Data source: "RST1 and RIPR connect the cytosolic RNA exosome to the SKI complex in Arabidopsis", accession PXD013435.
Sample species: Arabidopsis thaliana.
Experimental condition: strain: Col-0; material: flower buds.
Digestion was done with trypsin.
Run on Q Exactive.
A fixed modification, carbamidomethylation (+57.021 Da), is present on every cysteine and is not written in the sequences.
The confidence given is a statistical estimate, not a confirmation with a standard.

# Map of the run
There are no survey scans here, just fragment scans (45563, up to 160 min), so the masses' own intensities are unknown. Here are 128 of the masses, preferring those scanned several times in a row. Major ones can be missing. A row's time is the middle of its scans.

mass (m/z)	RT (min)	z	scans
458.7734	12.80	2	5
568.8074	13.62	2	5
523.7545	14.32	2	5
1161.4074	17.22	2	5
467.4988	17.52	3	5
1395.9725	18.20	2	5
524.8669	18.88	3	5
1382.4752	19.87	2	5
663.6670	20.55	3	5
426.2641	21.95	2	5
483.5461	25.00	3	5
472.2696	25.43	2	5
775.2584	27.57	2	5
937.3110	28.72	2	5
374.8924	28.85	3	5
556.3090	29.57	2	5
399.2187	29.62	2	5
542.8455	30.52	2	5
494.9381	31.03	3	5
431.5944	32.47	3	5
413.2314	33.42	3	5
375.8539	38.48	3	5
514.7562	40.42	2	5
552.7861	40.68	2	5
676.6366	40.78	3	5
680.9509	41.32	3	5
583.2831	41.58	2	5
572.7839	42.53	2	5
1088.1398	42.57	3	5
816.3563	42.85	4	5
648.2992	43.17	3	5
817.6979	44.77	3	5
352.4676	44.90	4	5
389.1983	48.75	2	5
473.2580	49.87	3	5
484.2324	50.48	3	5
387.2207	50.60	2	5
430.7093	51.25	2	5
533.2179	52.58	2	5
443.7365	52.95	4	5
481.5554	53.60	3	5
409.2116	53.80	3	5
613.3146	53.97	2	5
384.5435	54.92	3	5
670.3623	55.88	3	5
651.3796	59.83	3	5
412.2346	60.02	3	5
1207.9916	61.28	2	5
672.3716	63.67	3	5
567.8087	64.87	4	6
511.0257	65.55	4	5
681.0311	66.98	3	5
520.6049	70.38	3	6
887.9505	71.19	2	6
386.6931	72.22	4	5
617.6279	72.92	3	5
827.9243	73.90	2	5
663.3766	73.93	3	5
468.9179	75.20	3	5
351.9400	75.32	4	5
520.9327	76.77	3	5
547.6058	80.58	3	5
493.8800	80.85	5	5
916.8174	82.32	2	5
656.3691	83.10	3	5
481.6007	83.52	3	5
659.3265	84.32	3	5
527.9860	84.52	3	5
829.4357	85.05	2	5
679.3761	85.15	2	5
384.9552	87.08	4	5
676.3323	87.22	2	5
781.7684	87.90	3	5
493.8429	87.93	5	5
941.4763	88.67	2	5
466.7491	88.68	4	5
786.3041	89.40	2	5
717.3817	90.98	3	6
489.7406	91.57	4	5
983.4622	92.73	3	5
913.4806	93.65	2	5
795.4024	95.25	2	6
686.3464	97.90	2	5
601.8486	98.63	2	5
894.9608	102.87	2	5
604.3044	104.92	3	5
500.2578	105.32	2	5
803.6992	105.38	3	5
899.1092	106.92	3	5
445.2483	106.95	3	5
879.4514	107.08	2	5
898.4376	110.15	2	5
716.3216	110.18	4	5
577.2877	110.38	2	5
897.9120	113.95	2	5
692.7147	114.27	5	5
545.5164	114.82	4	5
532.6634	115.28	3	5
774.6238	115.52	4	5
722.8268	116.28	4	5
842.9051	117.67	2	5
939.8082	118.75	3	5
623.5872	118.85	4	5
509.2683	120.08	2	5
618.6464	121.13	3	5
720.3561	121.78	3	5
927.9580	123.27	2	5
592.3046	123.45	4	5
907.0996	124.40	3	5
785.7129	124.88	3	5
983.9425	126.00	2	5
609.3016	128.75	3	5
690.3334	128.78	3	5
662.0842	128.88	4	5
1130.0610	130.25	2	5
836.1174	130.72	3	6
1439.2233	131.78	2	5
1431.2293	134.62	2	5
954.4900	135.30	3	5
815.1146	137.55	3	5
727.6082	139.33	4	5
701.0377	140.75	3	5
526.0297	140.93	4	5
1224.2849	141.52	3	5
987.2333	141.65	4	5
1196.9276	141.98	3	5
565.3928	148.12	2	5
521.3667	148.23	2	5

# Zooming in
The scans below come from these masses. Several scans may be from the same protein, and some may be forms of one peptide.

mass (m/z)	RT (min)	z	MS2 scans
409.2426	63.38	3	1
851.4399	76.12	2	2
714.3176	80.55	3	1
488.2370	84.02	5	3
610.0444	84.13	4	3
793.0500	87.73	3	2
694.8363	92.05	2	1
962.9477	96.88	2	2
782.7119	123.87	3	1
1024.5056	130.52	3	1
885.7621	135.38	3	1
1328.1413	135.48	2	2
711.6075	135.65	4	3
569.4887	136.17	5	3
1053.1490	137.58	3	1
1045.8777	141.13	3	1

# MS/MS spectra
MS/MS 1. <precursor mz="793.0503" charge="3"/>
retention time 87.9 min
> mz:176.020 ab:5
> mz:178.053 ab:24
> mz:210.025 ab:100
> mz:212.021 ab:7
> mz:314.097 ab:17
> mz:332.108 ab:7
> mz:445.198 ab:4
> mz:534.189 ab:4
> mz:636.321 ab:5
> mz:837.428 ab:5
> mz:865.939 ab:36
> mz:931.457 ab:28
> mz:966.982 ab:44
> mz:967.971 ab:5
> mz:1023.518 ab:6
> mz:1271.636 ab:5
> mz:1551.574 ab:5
Peak assignments:
* 837.428 = y14 2+
* 865.939 = y15 2+
* 931.457 = y16 2+
* 966.982 = y17 2+
* 1023.518 = y18 2+
* 332.108 = b3
* 314.097 = b3-H2O
Candidates:
1) DSEIAMGGYQPYHLSTRQPAR | probable
Protein: Phospholipase D alpha 2 (PLDALPHA2, Q9SSQ9)

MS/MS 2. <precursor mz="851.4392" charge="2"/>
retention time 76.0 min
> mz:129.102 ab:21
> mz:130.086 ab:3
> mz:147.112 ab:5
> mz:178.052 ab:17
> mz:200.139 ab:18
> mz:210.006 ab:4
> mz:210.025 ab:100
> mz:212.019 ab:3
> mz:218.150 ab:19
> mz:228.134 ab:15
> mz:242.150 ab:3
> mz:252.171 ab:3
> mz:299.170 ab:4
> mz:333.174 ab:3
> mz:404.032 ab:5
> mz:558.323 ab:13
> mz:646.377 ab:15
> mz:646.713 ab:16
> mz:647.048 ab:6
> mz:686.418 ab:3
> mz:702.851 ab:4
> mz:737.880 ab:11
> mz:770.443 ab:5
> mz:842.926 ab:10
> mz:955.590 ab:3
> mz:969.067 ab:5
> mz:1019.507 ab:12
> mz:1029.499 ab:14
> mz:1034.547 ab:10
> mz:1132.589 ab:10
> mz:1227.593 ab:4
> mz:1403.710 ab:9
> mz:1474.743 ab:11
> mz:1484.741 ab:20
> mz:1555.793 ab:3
Peak assignments:
* 147.112 = y1
* 218.150 = y2
* 333.174 = y3
* 1019.507 = y10
* 1132.589 = y11
* 1403.710 = y14
* 1474.743 = y15
* 737.880 = y15 2+
* 228.134 = b2
* 299.170 = b3
* 1484.741 = b15
* 129.102 = y1-H2O
* 130.086 = y1-NH3
* 200.139 = a2
* 842.926 = prec-NH3 2+
* 242.150 = LAG internal
Candidates:
1) NLAGDVIGTRTEAADAK | probable
Protein: Chlorophyll a-b binding protein CP29.1, chloroplastic (LHCB4.1, Q07473)

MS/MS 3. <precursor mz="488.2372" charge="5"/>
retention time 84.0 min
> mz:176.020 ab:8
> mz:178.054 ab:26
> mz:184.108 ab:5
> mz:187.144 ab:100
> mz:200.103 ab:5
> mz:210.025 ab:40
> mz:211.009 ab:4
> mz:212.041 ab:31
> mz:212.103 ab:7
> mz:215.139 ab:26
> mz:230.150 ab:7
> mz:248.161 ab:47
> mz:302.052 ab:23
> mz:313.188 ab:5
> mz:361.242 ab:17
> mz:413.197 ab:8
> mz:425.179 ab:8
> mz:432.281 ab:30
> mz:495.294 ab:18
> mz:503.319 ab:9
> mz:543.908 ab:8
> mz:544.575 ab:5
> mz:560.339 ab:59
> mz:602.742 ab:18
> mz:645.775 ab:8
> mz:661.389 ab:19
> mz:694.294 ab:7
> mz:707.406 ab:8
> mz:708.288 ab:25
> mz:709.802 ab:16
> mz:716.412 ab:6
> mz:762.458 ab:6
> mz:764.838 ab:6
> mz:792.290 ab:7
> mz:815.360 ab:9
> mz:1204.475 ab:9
Peak assignments:
* 248.161 = y2
* 361.242 = y3
* 432.281 = y4
* 503.319 = y5
* 560.339 = y6
* 661.389 = y7
* 215.139 = b2
* 645.775 = b11 2+
* 709.802 = b12 2+
* 815.360 = b14 2+
* 543.908 = b14 3+
* 230.150 = y2-H2O
* 413.197 = b4-H2O
* 187.144 = a2
* 184.108 = PN-CO internal
* 200.103 = GAA internal
* 212.103 = PN internal
* 313.188 = GAAI internal
* 425.179 = DTAH internal
Candidates:
1) TLDTAHHDDFHQPNFTGAAITK | probable
Protein: Phospholipase D alpha 2 (PLDALPHA2, Q9SSQ9)

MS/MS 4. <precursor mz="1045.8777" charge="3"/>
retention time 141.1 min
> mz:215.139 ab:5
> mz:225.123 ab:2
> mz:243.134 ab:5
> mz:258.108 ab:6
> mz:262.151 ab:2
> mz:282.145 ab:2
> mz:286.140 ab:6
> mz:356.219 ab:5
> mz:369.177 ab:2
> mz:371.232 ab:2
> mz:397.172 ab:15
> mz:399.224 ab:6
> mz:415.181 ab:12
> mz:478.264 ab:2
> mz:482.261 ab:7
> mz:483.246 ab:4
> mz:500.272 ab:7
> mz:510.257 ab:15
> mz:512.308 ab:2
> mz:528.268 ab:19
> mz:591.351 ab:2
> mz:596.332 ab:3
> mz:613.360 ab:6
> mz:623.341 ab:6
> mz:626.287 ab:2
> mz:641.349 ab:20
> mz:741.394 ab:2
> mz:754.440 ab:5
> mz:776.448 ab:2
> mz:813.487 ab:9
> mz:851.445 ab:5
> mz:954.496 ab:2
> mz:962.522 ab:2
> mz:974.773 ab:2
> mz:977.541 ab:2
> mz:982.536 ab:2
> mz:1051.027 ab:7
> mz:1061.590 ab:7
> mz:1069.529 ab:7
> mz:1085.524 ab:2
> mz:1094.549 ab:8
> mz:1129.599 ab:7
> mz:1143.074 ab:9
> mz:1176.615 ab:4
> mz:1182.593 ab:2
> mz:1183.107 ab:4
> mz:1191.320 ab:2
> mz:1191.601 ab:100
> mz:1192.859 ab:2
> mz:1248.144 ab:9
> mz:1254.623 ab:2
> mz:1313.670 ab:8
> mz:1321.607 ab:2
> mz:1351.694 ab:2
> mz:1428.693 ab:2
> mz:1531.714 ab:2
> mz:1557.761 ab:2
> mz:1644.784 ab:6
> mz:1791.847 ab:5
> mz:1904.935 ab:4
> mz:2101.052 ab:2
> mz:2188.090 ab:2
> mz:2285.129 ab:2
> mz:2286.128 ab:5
Peak assignments:
* 776.448 = y6
* 962.522 = y7
* 1061.590 = y8
* 1176.615 = y9
* 1313.670 = y10
* 1428.693 = y11
* 1557.761 = y12
* 1644.784 = y13
* 1791.847 = y14
* 1904.935 = y15
* 2101.052 = y17
* 1051.027 = y17 2+
* 2188.090 = y18
* 1094.549 = y18 2+
* 2285.129 = y19
* 1143.074 = y19 2+
* 1191.601 = y20 2+
* 1248.144 = y21 2+
* 243.134 = b2
* 415.181 = b4
* 528.268 = b5
* 641.349 = b6
* 754.440 = b7
* 1182.593 = y20-H2O 2+
* 225.123 = b2-H2O
* 282.145 = b3-H2O
* 397.172 = b4-H2O
* 510.257 = b5-H2O
* 623.341 = b6-H2O
* 215.139 = a2
* 500.272 = a5
* 613.360 = a6
* 286.140 = LGD internal
* 399.224 = LGDI internal
* 478.264 = PPSPV internal
* 591.351 = PPSPVL internal
* 2286.128 = y19 iso1
Candidates:
1) ELGDIIIPPSPVLFSEDHDVWNVQLFR | confident
Protein: Phospholipase D alpha 2 (PLDALPHA2, Q9SSQ9)

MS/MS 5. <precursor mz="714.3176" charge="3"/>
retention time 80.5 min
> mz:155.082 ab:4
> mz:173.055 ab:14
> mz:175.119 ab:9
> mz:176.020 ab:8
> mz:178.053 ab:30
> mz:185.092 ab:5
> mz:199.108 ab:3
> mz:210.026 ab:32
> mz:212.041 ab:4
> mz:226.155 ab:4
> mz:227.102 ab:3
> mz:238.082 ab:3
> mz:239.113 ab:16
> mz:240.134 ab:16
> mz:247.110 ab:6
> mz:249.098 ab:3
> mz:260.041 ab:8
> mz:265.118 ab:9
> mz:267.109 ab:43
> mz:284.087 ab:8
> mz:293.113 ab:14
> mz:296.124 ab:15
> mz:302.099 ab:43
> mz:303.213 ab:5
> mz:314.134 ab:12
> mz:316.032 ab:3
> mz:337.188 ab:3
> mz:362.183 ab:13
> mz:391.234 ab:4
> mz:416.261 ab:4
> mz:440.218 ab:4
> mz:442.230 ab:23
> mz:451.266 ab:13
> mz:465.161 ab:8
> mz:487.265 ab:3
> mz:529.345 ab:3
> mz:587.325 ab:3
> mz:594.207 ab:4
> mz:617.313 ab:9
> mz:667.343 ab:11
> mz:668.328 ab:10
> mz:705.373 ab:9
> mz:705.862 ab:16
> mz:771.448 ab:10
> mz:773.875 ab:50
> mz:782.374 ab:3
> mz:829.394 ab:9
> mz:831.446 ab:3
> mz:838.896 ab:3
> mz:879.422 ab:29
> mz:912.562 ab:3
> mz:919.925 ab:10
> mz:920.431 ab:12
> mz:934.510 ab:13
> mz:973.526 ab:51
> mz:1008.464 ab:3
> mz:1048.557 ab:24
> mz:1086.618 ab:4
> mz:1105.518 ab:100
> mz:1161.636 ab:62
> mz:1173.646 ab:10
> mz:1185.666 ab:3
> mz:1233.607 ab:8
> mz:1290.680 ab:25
Peak assignments:
* 175.119 = y1
* 451.266 = y3
* 667.343 = y5
* 782.374 = y6
* 879.422 = y7
* 440.218 = y7 2+
* 1008.464 = y8
* 1105.518 = y9
* 1233.607 = y10
* 617.313 = y10 2+
* 773.875 = y13 2+
* 919.925 = y15 2+
* 173.055 = b2
* 302.099 = b3
* 465.161 = b4
* 594.207 = b5
* 829.394 = y14-H2O 2+
* 284.087 = b3-H2O
* 296.124 = EPS-H2O internal
* 314.134 = EPS internal
* 442.230 = PSEK internal
* 668.328 = PSEKPE internal
* 920.431 = y15 2+ iso1
Candidates:
1) DGEYEPSEKPEPDTDYIR via the M+1 peak | confident
Protein: Phospholipase D alpha 2 (PLDALPHA2, Q9SSQ9)

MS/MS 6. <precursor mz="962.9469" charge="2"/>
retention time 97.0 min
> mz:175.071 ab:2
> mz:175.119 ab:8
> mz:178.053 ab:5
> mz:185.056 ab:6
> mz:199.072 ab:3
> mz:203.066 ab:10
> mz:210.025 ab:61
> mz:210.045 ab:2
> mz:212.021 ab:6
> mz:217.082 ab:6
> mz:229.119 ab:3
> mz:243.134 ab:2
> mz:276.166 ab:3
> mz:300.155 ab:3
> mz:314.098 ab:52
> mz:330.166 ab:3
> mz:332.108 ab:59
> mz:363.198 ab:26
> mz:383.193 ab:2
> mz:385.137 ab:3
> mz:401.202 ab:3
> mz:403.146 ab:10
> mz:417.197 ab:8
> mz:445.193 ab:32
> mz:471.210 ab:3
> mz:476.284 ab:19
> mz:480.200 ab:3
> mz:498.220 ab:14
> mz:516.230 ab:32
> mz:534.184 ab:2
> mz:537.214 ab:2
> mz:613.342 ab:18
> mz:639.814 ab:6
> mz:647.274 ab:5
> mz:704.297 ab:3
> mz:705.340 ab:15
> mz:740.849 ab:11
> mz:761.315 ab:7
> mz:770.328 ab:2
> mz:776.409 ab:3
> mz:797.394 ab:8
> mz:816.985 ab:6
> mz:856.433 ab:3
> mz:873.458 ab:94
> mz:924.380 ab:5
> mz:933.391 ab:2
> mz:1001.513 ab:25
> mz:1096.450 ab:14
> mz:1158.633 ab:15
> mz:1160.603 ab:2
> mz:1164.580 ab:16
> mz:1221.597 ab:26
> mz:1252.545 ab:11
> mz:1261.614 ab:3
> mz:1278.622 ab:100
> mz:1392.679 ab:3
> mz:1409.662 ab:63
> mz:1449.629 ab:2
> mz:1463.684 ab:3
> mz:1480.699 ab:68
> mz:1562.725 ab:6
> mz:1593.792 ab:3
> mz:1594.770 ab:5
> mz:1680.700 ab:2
Against scan 1, the neutral mass is about 452.25 Da lighter. Recurring here: that scan's b3. Shifted by that mass, divided by the ion's charge: scan 1's y15 2+ to 639.814 (y11 2+ here), y16 2+ to 705.340 (y12 2+ here), y17 2+ to 740.849 (y13 2+ here), y18 2+ to 797.394 (y14 2+ here).
Peak assignments:
* 175.119 = y1
* 276.166 = y2
* 363.198 = y3
* 476.284 = y4
* 613.342 = y5
* 776.409 = y6
* 873.458 = y7
* 1001.513 = y8
* 1164.580 = y9
* 1221.597 = y10
* 1278.622 = y11
* 639.814 = y11 2+
* 1409.662 = y12
* 705.340 = y12 2+
* 1480.699 = y13
* 740.849 = y13 2+
* 1593.792 = y14
* 797.394 = y14 2+
* 203.066 = b2
* 332.108 = b3
* 445.193 = b4
* 516.230 = b5
* 647.274 = b6
* 704.297 = b7
* 761.315 = b8
* 924.380 = b9
* 856.433 = y7-NH3
* 1463.684 = y13-NH3
* 185.056 = b2-H2O
* 314.098 = b3-H2O
* 498.220 = b5-H2O
* 175.071 = a2
* 417.197 = a4
* 199.072 = SE-H2O internal
* 217.082 = SE internal
* 243.134 = EI internal
* 330.166 = SEI internal
* 401.202 = SEIA internal
Candidates:
1) DSEIAMGGYQPYHLSTR | confident
Protein: Phospholipase D alpha 2 (PLDALPHA2, Q9SSQ9)

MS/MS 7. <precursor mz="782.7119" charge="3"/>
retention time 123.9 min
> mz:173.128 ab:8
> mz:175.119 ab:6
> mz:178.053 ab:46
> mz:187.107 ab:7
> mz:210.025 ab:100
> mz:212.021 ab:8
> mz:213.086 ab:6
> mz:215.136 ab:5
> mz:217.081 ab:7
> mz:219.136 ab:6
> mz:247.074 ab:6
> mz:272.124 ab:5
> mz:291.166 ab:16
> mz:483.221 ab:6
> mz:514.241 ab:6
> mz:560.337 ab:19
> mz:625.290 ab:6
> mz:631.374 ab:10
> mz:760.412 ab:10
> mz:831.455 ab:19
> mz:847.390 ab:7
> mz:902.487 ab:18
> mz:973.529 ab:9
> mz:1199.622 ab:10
Peak assignments:
* 291.166 = y3
* 560.337 = y6
* 631.374 = y7
* 760.412 = y8
* 831.455 = y9
* 902.487 = y10
* 973.529 = y11
* 1199.622 = y13
* 847.390 = b10
* 187.107 = y2-NH3
* 483.221 = b6-H2O
* 625.290 = b8-H2O
* 173.128 = a2
* 213.086 = PD internal
* 272.124 = EAA internal
Candidates:
1) SIDGGAAAGFPDSPEAAAEAGLVSGK via the M+1 peak | probable
Protein: Phospholipase D alpha 2 (PLDALPHA2, Q9SSQ9)

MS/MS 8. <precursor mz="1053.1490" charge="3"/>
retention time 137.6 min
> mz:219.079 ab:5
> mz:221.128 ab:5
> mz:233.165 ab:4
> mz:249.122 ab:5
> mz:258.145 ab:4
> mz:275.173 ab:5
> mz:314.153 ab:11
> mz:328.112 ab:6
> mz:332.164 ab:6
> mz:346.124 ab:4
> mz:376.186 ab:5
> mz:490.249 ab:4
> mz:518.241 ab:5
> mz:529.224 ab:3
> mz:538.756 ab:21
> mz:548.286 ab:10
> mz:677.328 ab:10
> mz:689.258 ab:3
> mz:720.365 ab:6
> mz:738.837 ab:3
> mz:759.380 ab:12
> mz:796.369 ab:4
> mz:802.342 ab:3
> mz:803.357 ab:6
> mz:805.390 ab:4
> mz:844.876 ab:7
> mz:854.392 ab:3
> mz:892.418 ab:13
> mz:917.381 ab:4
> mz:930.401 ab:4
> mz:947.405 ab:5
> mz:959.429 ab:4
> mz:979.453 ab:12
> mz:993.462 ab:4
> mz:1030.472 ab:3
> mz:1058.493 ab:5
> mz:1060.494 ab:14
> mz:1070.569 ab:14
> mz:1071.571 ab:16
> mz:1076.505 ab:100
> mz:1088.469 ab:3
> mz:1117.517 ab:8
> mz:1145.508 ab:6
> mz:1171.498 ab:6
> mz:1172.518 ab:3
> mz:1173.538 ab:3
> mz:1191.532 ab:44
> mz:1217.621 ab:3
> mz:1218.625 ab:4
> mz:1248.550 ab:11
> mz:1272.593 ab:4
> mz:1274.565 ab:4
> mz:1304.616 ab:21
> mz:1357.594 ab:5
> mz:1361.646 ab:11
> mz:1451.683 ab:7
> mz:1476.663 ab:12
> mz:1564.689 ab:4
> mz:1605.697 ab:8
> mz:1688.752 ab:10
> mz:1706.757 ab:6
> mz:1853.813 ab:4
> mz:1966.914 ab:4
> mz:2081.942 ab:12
Peak assignments:
* 275.173 = y2
* 548.286 = y4
* 677.328 = y5
* 805.390 = y6
* 892.418 = y7
* 979.453 = y8
* 1076.505 = y9
* 538.756 = y9 2+
* 1191.532 = y10
* 1304.616 = y11
* 1451.683 = y12
* 219.079 = b2
* 332.164 = b3
* 518.241 = b4
* 947.405 = b7
* 1060.494 = b8
* 1117.517 = b9
* 1248.550 = b10
* 1361.646 = b11
* 1476.663 = b12
* 738.837 = b12 2+
* 1605.697 = b13
* 803.357 = b13 2+
* 1706.757 = b14
* 1853.813 = b15
* 1966.914 = b16
* 2081.942 = b17
* 258.145 = y2-NH3
* 1058.493 = y9-H2O
* 314.153 = b3-H2O
* 1688.752 = b14-H2O
* 844.876 = b14-H2O 2+
* 490.249 = a4
* 221.128 = TF-CO internal
* 249.122 = TF internal
* 328.112 = DET-H2O internal
* 346.124 = DET internal
* 376.186 = FLD internal
* 529.224 = PSSQE internal
* 689.258 = PSSQEC internal
Candidates:
1) MSLWYEHLGMLDETFLDPSSQECIQK | confident
Protein: Phospholipase D alpha 2 (PLDALPHA2, Q9SSQ9)

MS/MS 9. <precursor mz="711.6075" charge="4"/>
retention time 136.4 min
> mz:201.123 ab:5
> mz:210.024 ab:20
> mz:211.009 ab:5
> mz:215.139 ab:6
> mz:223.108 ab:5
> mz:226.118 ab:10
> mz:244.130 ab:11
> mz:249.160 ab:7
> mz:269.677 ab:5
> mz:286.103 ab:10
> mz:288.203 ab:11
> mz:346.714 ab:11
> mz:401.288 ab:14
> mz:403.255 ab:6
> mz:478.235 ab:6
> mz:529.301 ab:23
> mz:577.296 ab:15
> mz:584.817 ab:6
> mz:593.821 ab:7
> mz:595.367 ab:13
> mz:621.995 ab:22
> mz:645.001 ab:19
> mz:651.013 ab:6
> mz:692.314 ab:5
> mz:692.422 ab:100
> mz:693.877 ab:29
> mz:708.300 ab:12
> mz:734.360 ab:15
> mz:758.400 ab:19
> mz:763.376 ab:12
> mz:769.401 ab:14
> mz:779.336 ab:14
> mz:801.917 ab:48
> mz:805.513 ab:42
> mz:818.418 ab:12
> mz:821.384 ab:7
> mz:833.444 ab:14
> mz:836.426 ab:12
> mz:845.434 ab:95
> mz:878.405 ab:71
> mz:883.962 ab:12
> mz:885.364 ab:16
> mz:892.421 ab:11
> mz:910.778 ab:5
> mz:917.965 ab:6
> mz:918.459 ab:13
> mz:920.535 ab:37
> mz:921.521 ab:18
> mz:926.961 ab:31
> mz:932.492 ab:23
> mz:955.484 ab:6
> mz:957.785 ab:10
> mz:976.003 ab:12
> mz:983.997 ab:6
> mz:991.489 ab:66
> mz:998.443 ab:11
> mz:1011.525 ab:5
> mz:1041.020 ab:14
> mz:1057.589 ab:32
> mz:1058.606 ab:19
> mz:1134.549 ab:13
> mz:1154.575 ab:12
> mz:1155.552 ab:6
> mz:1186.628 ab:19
Peak assignments:
* 288.203 = y2
* 401.288 = y3
* 269.677 = y4 2+
* 595.367 = y5
* 692.422 = y6
* 346.714 = y6 2+
* 805.513 = y7
* 403.255 = y7 2+
* 920.535 = y8
* 1057.589 = y9
* 529.301 = y9 2+
* 1186.628 = y10
* 593.821 = y10 2+
* 693.877 = y12 2+
* 758.400 = y13 2+
* 801.917 = y14 2+
* 845.434 = y15 2+
* 926.961 = y16 2+
* 1041.020 = y18 2+
* 577.296 = b5
* 763.376 = b6
* 878.405 = b7
* 991.489 = b8
* 584.817 = y10-H2O 2+
* 836.426 = y15-H2O 2+
* 917.965 = y16-H2O 2+
* 918.459 = y16-NH3 2+
* 201.123 = SL internal
* 244.130 = DK internal
Candidates:
1) VADKYWDLYSSESLEHDLPGHLLR | confident
Protein: Phospholipase D alpha 2 (PLDALPHA2, Q9SSQ9)

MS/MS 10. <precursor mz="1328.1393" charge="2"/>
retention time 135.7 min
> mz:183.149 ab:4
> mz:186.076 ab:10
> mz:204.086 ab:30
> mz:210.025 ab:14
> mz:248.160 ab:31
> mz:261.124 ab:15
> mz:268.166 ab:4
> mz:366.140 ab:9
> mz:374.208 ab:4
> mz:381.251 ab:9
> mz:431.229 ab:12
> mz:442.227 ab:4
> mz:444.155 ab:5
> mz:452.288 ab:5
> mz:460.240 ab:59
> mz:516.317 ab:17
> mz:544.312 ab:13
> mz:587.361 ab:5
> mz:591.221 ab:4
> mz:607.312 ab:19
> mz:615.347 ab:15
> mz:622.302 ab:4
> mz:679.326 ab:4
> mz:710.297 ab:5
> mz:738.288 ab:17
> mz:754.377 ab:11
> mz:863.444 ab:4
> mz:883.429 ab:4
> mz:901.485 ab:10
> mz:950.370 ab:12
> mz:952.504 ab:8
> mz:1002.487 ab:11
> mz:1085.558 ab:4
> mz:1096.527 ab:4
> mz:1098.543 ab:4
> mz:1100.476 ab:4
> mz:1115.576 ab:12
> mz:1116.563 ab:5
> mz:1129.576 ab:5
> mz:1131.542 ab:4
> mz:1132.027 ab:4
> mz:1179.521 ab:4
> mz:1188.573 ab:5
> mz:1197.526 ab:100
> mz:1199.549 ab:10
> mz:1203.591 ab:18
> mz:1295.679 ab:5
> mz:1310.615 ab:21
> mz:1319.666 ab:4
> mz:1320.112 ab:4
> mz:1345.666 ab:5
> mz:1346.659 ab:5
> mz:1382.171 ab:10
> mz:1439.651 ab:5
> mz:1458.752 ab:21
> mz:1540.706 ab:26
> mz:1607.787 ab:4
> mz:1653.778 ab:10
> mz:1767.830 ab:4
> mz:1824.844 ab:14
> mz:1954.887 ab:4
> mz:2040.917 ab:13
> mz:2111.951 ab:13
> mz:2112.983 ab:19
Peak assignments:
* 248.160 = y2
* 460.240 = y4
* 607.312 = y5
* 754.377 = y6
* 883.429 = y7
* 1100.476 = y9
* 1197.526 = y10
* 1310.615 = y11
* 1439.651 = y12
* 1540.706 = y13
* 1653.778 = y14
* 1767.830 = y15
* 1824.844 = y16
* 2040.917 = y18
* 2111.951 = y19
* 261.124 = b2
* 374.208 = b3
* 431.229 = b4
* 544.312 = b5
* 615.347 = b6
* 1002.487 = b10
* 1115.576 = b11
* 1345.666 = b13
* 1458.752 = b14
* 442.227 = y4-H2O
* 1179.521 = y10-H2O
* 1098.543 = b11-NH3
* 516.317 = a5
* 268.166 = PIG internal
* 381.251 = PIGI internal
* 444.155 = PGCE internal
* 452.288 = PIGIA internal
* 591.221 = PGCEF internal
* 738.288 = PGCEFF internal
* 1346.659 = b13 iso1
Candidates:
1) YPIGIASEGNITELPGCEFFPDTK | confident
Protein: Phospholipase D alpha 2 (PLDALPHA2, Q9SSQ9)

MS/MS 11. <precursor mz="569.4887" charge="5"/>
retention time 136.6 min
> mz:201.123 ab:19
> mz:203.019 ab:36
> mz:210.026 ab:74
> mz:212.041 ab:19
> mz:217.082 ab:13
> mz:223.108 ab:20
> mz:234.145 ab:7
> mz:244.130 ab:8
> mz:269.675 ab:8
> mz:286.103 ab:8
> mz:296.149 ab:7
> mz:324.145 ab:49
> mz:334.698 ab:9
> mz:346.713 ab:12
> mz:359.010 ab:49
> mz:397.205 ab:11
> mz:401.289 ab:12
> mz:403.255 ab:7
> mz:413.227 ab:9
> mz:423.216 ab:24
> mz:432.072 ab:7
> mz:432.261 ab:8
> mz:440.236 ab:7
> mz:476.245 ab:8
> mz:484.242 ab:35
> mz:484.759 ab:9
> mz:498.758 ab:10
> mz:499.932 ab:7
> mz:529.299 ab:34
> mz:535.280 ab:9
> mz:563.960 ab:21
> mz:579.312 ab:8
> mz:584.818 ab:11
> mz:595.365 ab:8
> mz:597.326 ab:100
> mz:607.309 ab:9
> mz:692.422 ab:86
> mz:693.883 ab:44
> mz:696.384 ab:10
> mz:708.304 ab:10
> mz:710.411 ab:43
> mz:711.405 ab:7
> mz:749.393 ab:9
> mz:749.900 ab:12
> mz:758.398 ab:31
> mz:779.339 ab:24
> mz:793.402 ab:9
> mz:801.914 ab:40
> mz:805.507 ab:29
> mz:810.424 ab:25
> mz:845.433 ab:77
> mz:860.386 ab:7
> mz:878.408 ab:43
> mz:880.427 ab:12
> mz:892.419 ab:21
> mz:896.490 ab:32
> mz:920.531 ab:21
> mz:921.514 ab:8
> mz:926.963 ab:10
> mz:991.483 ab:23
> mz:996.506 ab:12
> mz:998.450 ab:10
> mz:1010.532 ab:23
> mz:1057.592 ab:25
The same neutral mass as scan 9, in a different charge state and at about the same time. Shared peaks include scan 9's y8, y9, y9 2+, y12 2+, y13 2+, y14 2+, y15 2+ and y16 2+.
Peak assignments:
* 401.289 = y3
* 269.675 = y4 2+
* 595.365 = y5
* 692.422 = y6
* 346.713 = y6 2+
* 805.507 = y7
* 403.255 = y7 2+
* 920.531 = y8
* 1057.592 = y9
* 529.299 = y9 2+
* 693.883 = y12 2+
* 758.398 = y13 2+
* 801.914 = y14 2+
* 845.433 = y15 2+
* 563.960 = y15 3+
* 926.963 = y16 2+
* 878.408 = b7
* 991.483 = b8
* 584.818 = y10-H2O 2+
* 749.393 = y13-H2O 2+
* 749.900 = y13-NH3 2+
* 793.402 = y14-NH3 2+
* 397.205 = b4-NH3
* 860.386 = b7-H2O
* 201.123 = SL internal
* 217.082 = SE internal
* 244.130 = DK internal
Candidates:
1) VADKYWDLYSSESLEHDLPGHLLR | confident
Protein: Phospholipase D alpha 2 (PLDALPHA2, Q9SSQ9)

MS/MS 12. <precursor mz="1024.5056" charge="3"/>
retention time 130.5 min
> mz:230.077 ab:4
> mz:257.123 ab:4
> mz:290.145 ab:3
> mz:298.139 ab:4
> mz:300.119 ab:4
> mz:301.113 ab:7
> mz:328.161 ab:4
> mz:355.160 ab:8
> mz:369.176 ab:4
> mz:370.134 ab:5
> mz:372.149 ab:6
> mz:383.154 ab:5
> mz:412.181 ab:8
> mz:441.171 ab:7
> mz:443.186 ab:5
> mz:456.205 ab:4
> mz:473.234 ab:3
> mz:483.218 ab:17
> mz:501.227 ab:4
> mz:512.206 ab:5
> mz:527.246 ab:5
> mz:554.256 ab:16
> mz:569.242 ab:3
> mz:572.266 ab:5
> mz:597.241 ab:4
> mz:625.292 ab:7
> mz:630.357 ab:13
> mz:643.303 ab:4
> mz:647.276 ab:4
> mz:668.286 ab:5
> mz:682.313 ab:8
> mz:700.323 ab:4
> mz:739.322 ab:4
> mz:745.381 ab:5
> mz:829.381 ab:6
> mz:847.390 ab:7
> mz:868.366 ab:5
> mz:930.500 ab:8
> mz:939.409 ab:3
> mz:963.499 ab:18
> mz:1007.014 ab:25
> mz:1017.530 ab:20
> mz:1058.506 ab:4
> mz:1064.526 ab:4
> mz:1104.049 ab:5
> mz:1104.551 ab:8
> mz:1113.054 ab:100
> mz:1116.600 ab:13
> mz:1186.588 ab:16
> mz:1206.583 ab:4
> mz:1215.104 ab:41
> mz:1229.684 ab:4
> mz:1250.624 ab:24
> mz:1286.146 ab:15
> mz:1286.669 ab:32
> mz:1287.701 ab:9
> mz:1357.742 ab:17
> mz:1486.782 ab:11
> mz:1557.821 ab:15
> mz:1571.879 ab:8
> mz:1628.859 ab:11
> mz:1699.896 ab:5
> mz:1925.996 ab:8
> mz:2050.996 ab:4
Peak assignments:
* 290.145 = y2
* 630.357 = y5
* 745.381 = y6
* 930.500 = y8
* 1017.530 = y9
* 1116.600 = y10
* 1229.684 = y11
* 1357.742 = y13
* 1486.782 = y14
* 1557.821 = y15
* 1628.859 = y16
* 1699.896 = y17
* 1925.996 = y19
* 963.499 = y19 2+
* 1007.014 = y20 2+
* 1064.526 = y21 2+
* 1113.054 = y22 2+
* 1186.588 = y23 2+
* 1215.104 = y24 2+
* 1250.624 = y25 2+
* 1286.146 = y26 2+
* 501.227 = b6
* 572.266 = b7
* 643.303 = b8
* 700.323 = b9
* 847.390 = b10
* 1104.049 = y22-H2O 2+
* 1104.551 = y22-NH3 2+
* 1206.583 = y24-NH3 2+
* 298.139 = b3-H2O
* 355.160 = b4-H2O
* 412.181 = b5-H2O
* 483.218 = b6-H2O
* 554.256 = b7-H2O
* 625.292 = b8-H2O
* 682.313 = b9-H2O
* 829.381 = b10-H2O
* 473.234 = a6
* 230.077 = DN internal
* 257.123 = GGAA internal
* 300.119 = PDS internal
* 301.113 = DGGA internal
* 369.176 = PEAA internal
Candidates:
1) SIDGGAAAGFPDSPEAAAEAGLVSGKDNIIDR | confident
Protein: Phospholipase D alpha 2 (PLDALPHA2, Q9SSQ9)

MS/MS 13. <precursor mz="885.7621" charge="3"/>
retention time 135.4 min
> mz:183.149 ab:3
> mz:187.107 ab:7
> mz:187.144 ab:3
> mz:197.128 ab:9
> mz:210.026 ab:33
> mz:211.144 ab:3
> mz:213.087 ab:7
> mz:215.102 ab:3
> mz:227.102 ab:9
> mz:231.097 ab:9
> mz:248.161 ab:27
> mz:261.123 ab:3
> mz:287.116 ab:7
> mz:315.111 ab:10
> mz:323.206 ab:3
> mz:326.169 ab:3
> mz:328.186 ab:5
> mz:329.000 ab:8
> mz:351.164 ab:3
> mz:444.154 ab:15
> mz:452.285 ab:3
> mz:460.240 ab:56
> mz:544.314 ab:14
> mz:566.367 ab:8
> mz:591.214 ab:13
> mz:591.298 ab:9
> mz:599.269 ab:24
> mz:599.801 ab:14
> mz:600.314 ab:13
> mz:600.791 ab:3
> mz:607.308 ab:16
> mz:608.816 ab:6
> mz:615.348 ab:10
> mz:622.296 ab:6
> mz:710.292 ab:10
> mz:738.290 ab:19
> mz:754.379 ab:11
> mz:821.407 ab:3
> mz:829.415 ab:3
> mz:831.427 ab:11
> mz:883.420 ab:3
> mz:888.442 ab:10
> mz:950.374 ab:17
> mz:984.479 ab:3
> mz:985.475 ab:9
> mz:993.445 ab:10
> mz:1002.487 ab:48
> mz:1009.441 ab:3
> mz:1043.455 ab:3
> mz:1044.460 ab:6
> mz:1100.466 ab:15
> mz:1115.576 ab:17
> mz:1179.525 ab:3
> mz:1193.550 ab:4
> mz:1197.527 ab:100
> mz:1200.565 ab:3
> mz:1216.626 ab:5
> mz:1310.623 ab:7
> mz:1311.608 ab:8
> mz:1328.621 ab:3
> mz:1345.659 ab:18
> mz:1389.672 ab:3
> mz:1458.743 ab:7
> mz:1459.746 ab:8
The same neutral mass as scan 10, in a different charge state and at about the same time. Recurring here: that scan's y2, y4, y5, y6, y7, y9, y10 and y11.
Peak assignments:
* 248.161 = y2
* 460.240 = y4
* 607.308 = y5
* 754.379 = y6
* 883.420 = y7
* 1043.455 = y8
* 1100.466 = y9
* 1197.527 = y10
* 599.269 = y10 2+
* 1310.623 = y11
* 261.123 = b2
* 544.314 = b5
* 615.348 = b6
* 831.427 = b8
* 888.442 = b9
* 1002.487 = b10
* 1115.576 = b11
* 1216.626 = b12
* 1345.659 = b13
* 1458.743 = b14
* 1179.525 = y10-H2O
* 984.479 = b10-H2O
* 985.475 = b10-NH3
* 1328.621 = b13-NH3
* 183.149 = PI-CO internal
* 211.144 = PI internal
* 213.087 = PD internal
* 231.097 = TE internal
* 315.111 = PGC internal
* 444.154 = PGCE internal
* 452.285 = PIGIA internal
* 738.290 = PGCEFF internal
* 1459.746 = b14 iso1
Candidates:
1) YPIGIASEGNITELPGCEFFPDTK | probable
Protein: Phospholipase D alpha 2 (PLDALPHA2, Q9SSQ9)

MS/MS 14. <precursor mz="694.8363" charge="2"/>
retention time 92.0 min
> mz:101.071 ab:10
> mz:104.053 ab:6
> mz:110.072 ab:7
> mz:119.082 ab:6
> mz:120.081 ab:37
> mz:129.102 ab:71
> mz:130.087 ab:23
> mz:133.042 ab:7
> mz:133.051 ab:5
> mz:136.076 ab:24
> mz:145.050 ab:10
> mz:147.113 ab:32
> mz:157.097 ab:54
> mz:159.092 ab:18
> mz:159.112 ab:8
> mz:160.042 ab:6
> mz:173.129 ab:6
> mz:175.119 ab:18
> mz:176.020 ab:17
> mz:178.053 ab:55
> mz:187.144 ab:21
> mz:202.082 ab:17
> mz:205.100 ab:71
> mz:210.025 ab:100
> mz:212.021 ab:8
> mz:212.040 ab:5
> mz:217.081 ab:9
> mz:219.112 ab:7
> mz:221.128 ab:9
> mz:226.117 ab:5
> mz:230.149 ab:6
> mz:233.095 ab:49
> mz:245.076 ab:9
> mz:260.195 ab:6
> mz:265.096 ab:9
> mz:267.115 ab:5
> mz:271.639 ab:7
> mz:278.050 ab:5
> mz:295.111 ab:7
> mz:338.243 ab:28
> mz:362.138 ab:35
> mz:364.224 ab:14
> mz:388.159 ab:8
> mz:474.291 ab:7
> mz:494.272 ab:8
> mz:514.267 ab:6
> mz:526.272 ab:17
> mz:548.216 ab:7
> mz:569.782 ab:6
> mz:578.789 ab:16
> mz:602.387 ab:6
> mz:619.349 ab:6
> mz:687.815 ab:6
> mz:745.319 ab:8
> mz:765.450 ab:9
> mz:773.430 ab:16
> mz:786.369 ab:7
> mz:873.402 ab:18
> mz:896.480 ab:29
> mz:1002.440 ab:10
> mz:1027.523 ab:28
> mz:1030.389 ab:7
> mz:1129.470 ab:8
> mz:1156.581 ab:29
Peak assignments:
* 147.113 = y1
* 260.195 = y2
* 474.291 = y4
* 602.387 = y5
* 765.450 = y6
* 896.480 = y7
* 1027.523 = y8
* 514.267 = y8 2+
* 1156.581 = y9
* 578.789 = y9 2+
* 233.095 = b2
* 362.138 = b3
* 1030.389 = b8
* 1129.470 = b9
* 129.102 = y1-H2O
* 130.087 = y1-NH3
* 569.782 = y9-H2O 2+
* 205.100 = a2
* 104.053 = immonium M
* 136.076 = immonium Y
Candidates:
1) TMEMMYKDVIK | confident
Protein: Phospholipase D alpha 2 (PLDALPHA2, Q9SSQ9)

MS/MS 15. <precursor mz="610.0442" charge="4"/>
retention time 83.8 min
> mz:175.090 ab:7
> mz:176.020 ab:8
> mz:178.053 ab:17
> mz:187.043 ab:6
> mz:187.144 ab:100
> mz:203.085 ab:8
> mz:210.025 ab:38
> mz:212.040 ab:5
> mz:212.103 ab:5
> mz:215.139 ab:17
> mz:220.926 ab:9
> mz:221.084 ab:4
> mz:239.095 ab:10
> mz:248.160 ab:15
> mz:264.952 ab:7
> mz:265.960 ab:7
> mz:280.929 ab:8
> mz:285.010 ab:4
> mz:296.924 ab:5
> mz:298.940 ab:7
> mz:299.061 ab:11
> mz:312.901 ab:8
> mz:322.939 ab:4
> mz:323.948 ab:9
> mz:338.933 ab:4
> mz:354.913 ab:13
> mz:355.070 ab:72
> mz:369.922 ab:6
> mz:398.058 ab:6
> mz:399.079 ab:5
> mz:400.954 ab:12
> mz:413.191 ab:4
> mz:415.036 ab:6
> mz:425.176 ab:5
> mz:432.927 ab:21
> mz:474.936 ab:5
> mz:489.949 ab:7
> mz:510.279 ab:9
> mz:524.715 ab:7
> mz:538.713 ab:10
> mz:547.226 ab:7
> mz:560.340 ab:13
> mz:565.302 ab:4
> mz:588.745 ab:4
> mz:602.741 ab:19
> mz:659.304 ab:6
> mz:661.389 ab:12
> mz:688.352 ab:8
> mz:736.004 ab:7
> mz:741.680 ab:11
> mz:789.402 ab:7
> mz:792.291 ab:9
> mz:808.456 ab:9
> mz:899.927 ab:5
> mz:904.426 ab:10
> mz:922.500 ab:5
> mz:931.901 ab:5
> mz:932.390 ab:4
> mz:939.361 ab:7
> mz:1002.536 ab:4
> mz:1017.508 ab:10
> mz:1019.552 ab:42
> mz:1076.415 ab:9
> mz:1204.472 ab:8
Same neutral mass as scan 3, at another charge and at about the same time. Shared peaks include scan 3's b2, y2, y6 and y7.
Peak assignments:
* 248.160 = y2
* 560.340 = y6
* 661.389 = y7
* 808.456 = y8
* 922.500 = y9
* 1019.552 = y10
* 510.279 = y10 2+
* 899.927 = y16 2+
* 741.680 = y20 3+
* 215.139 = b2
* 565.302 = y11-H2O 2+
* 187.144 = a2
* 413.191 = FHQ internal
* 425.176 = DTAH internal
Candidates:
1) TLDTAHHDDFHQPNFTGAAITK | probable
Protein: Phospholipase D alpha 2 (PLDALPHA2, Q9SSQ9)

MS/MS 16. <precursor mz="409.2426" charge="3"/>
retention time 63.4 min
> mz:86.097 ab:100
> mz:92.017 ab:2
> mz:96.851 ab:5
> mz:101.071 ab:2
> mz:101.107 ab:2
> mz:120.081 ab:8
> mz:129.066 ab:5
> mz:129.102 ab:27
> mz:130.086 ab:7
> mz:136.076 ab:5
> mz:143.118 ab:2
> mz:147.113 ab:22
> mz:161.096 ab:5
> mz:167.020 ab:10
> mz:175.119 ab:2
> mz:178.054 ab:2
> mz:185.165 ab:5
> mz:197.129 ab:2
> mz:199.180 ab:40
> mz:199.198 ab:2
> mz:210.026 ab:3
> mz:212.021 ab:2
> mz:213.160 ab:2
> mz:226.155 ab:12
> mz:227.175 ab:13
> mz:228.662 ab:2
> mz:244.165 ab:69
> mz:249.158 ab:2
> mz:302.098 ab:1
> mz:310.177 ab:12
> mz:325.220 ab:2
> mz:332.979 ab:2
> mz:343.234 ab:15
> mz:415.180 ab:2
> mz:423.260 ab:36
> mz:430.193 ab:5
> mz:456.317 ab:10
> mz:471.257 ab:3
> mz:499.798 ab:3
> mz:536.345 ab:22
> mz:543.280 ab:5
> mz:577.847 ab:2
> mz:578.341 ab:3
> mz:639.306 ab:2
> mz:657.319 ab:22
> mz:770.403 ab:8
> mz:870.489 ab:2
Peak assignments:
* 147.113 = y1
* 244.165 = y2
* 343.234 = y3
* 456.317 = y4
* 228.662 = y4 2+
* 870.489 = y8
* 499.798 = y9 2+
* 577.847 = y11 2+
* 129.066 = b2
* 471.257 = b5
* 657.319 = b7
* 770.403 = b8
* 129.102 = y1-H2O
* 130.086 = y1-NH3
* 226.155 = y2-H2O
* 639.306 = b7-H2O
* 101.071 = a2
* 185.165 = IV-CO internal
* 197.129 = VP internal
* 199.180 = LI-CO internal
* 213.160 = IV internal
* 227.175 = LI internal
* 302.098 = DEG internal
* 415.180 = DEGL internal
* 430.193 = KDEG internal
* 86.097 = immonium L/I
* 101.107 = immonium K
Candidates:
1) AGVKDEGLIVPK | confident
Protein: hypothetical protein (AT9943_LOCUS3315, A0A7G2E0K4)

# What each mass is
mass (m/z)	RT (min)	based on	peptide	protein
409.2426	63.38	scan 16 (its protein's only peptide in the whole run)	AGVKDEGLIVPK	hypothetical protein (A0A7G2E0K4) (rests on one peptide)
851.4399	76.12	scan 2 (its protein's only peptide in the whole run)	NLAGDVIGTRTEAADAK	LHCB4.1 (rests on one peptide)
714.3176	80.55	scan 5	DGEYEPSEKPEPDTDYIR via the M+1 peak	PLDALPHA2
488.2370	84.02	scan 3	TLDTAHHDDFHQPNFTGAAITK	PLDALPHA2
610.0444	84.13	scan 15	TLDTAHHDDFHQPNFTGAAITK	PLDALPHA2
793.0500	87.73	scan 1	DSEIAMGGYQPYHLSTRQPAR	PLDALPHA2
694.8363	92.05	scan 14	TMEMMYKDVIK	PLDALPHA2
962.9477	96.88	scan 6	DSEIAMGGYQPYHLSTR	PLDALPHA2
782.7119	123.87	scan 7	SIDGGAAAGFPDSPEAAAEAGLVSGK via the M+1 peak	PLDALPHA2
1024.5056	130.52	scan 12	SIDGGAAAGFPDSPEAAAEAGLVSGKDNIIDR	PLDALPHA2
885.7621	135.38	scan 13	YPIGIASEGNITELPGCEFFPDTK	PLDALPHA2
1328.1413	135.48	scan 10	YPIGIASEGNITELPGCEFFPDTK	PLDALPHA2
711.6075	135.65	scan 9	VADKYWDLYSSESLEHDLPGHLLR	PLDALPHA2
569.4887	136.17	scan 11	VADKYWDLYSSESLEHDLPGHLLR	PLDALPHA2
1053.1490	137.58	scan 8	MSLWYEHLGMLDETFLDPSSQECIQK	PLDALPHA2
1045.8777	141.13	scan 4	ELGDIIIPPSPVLFSEDHDVWNVQLFR	PLDALPHA2

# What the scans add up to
- Scans 1, 3, 4, 5, 6, 7, 8, 9, 10, 11, 12, 13, 14 and 15: 11 peptides of Phospholipase D alpha 2 (PLDALPHA2, Q9SSQ9). These scans cover residues 376-397, 441-499, 593-603, 632-649, 689-709, 717-742 and 746-793 of its 810 residues.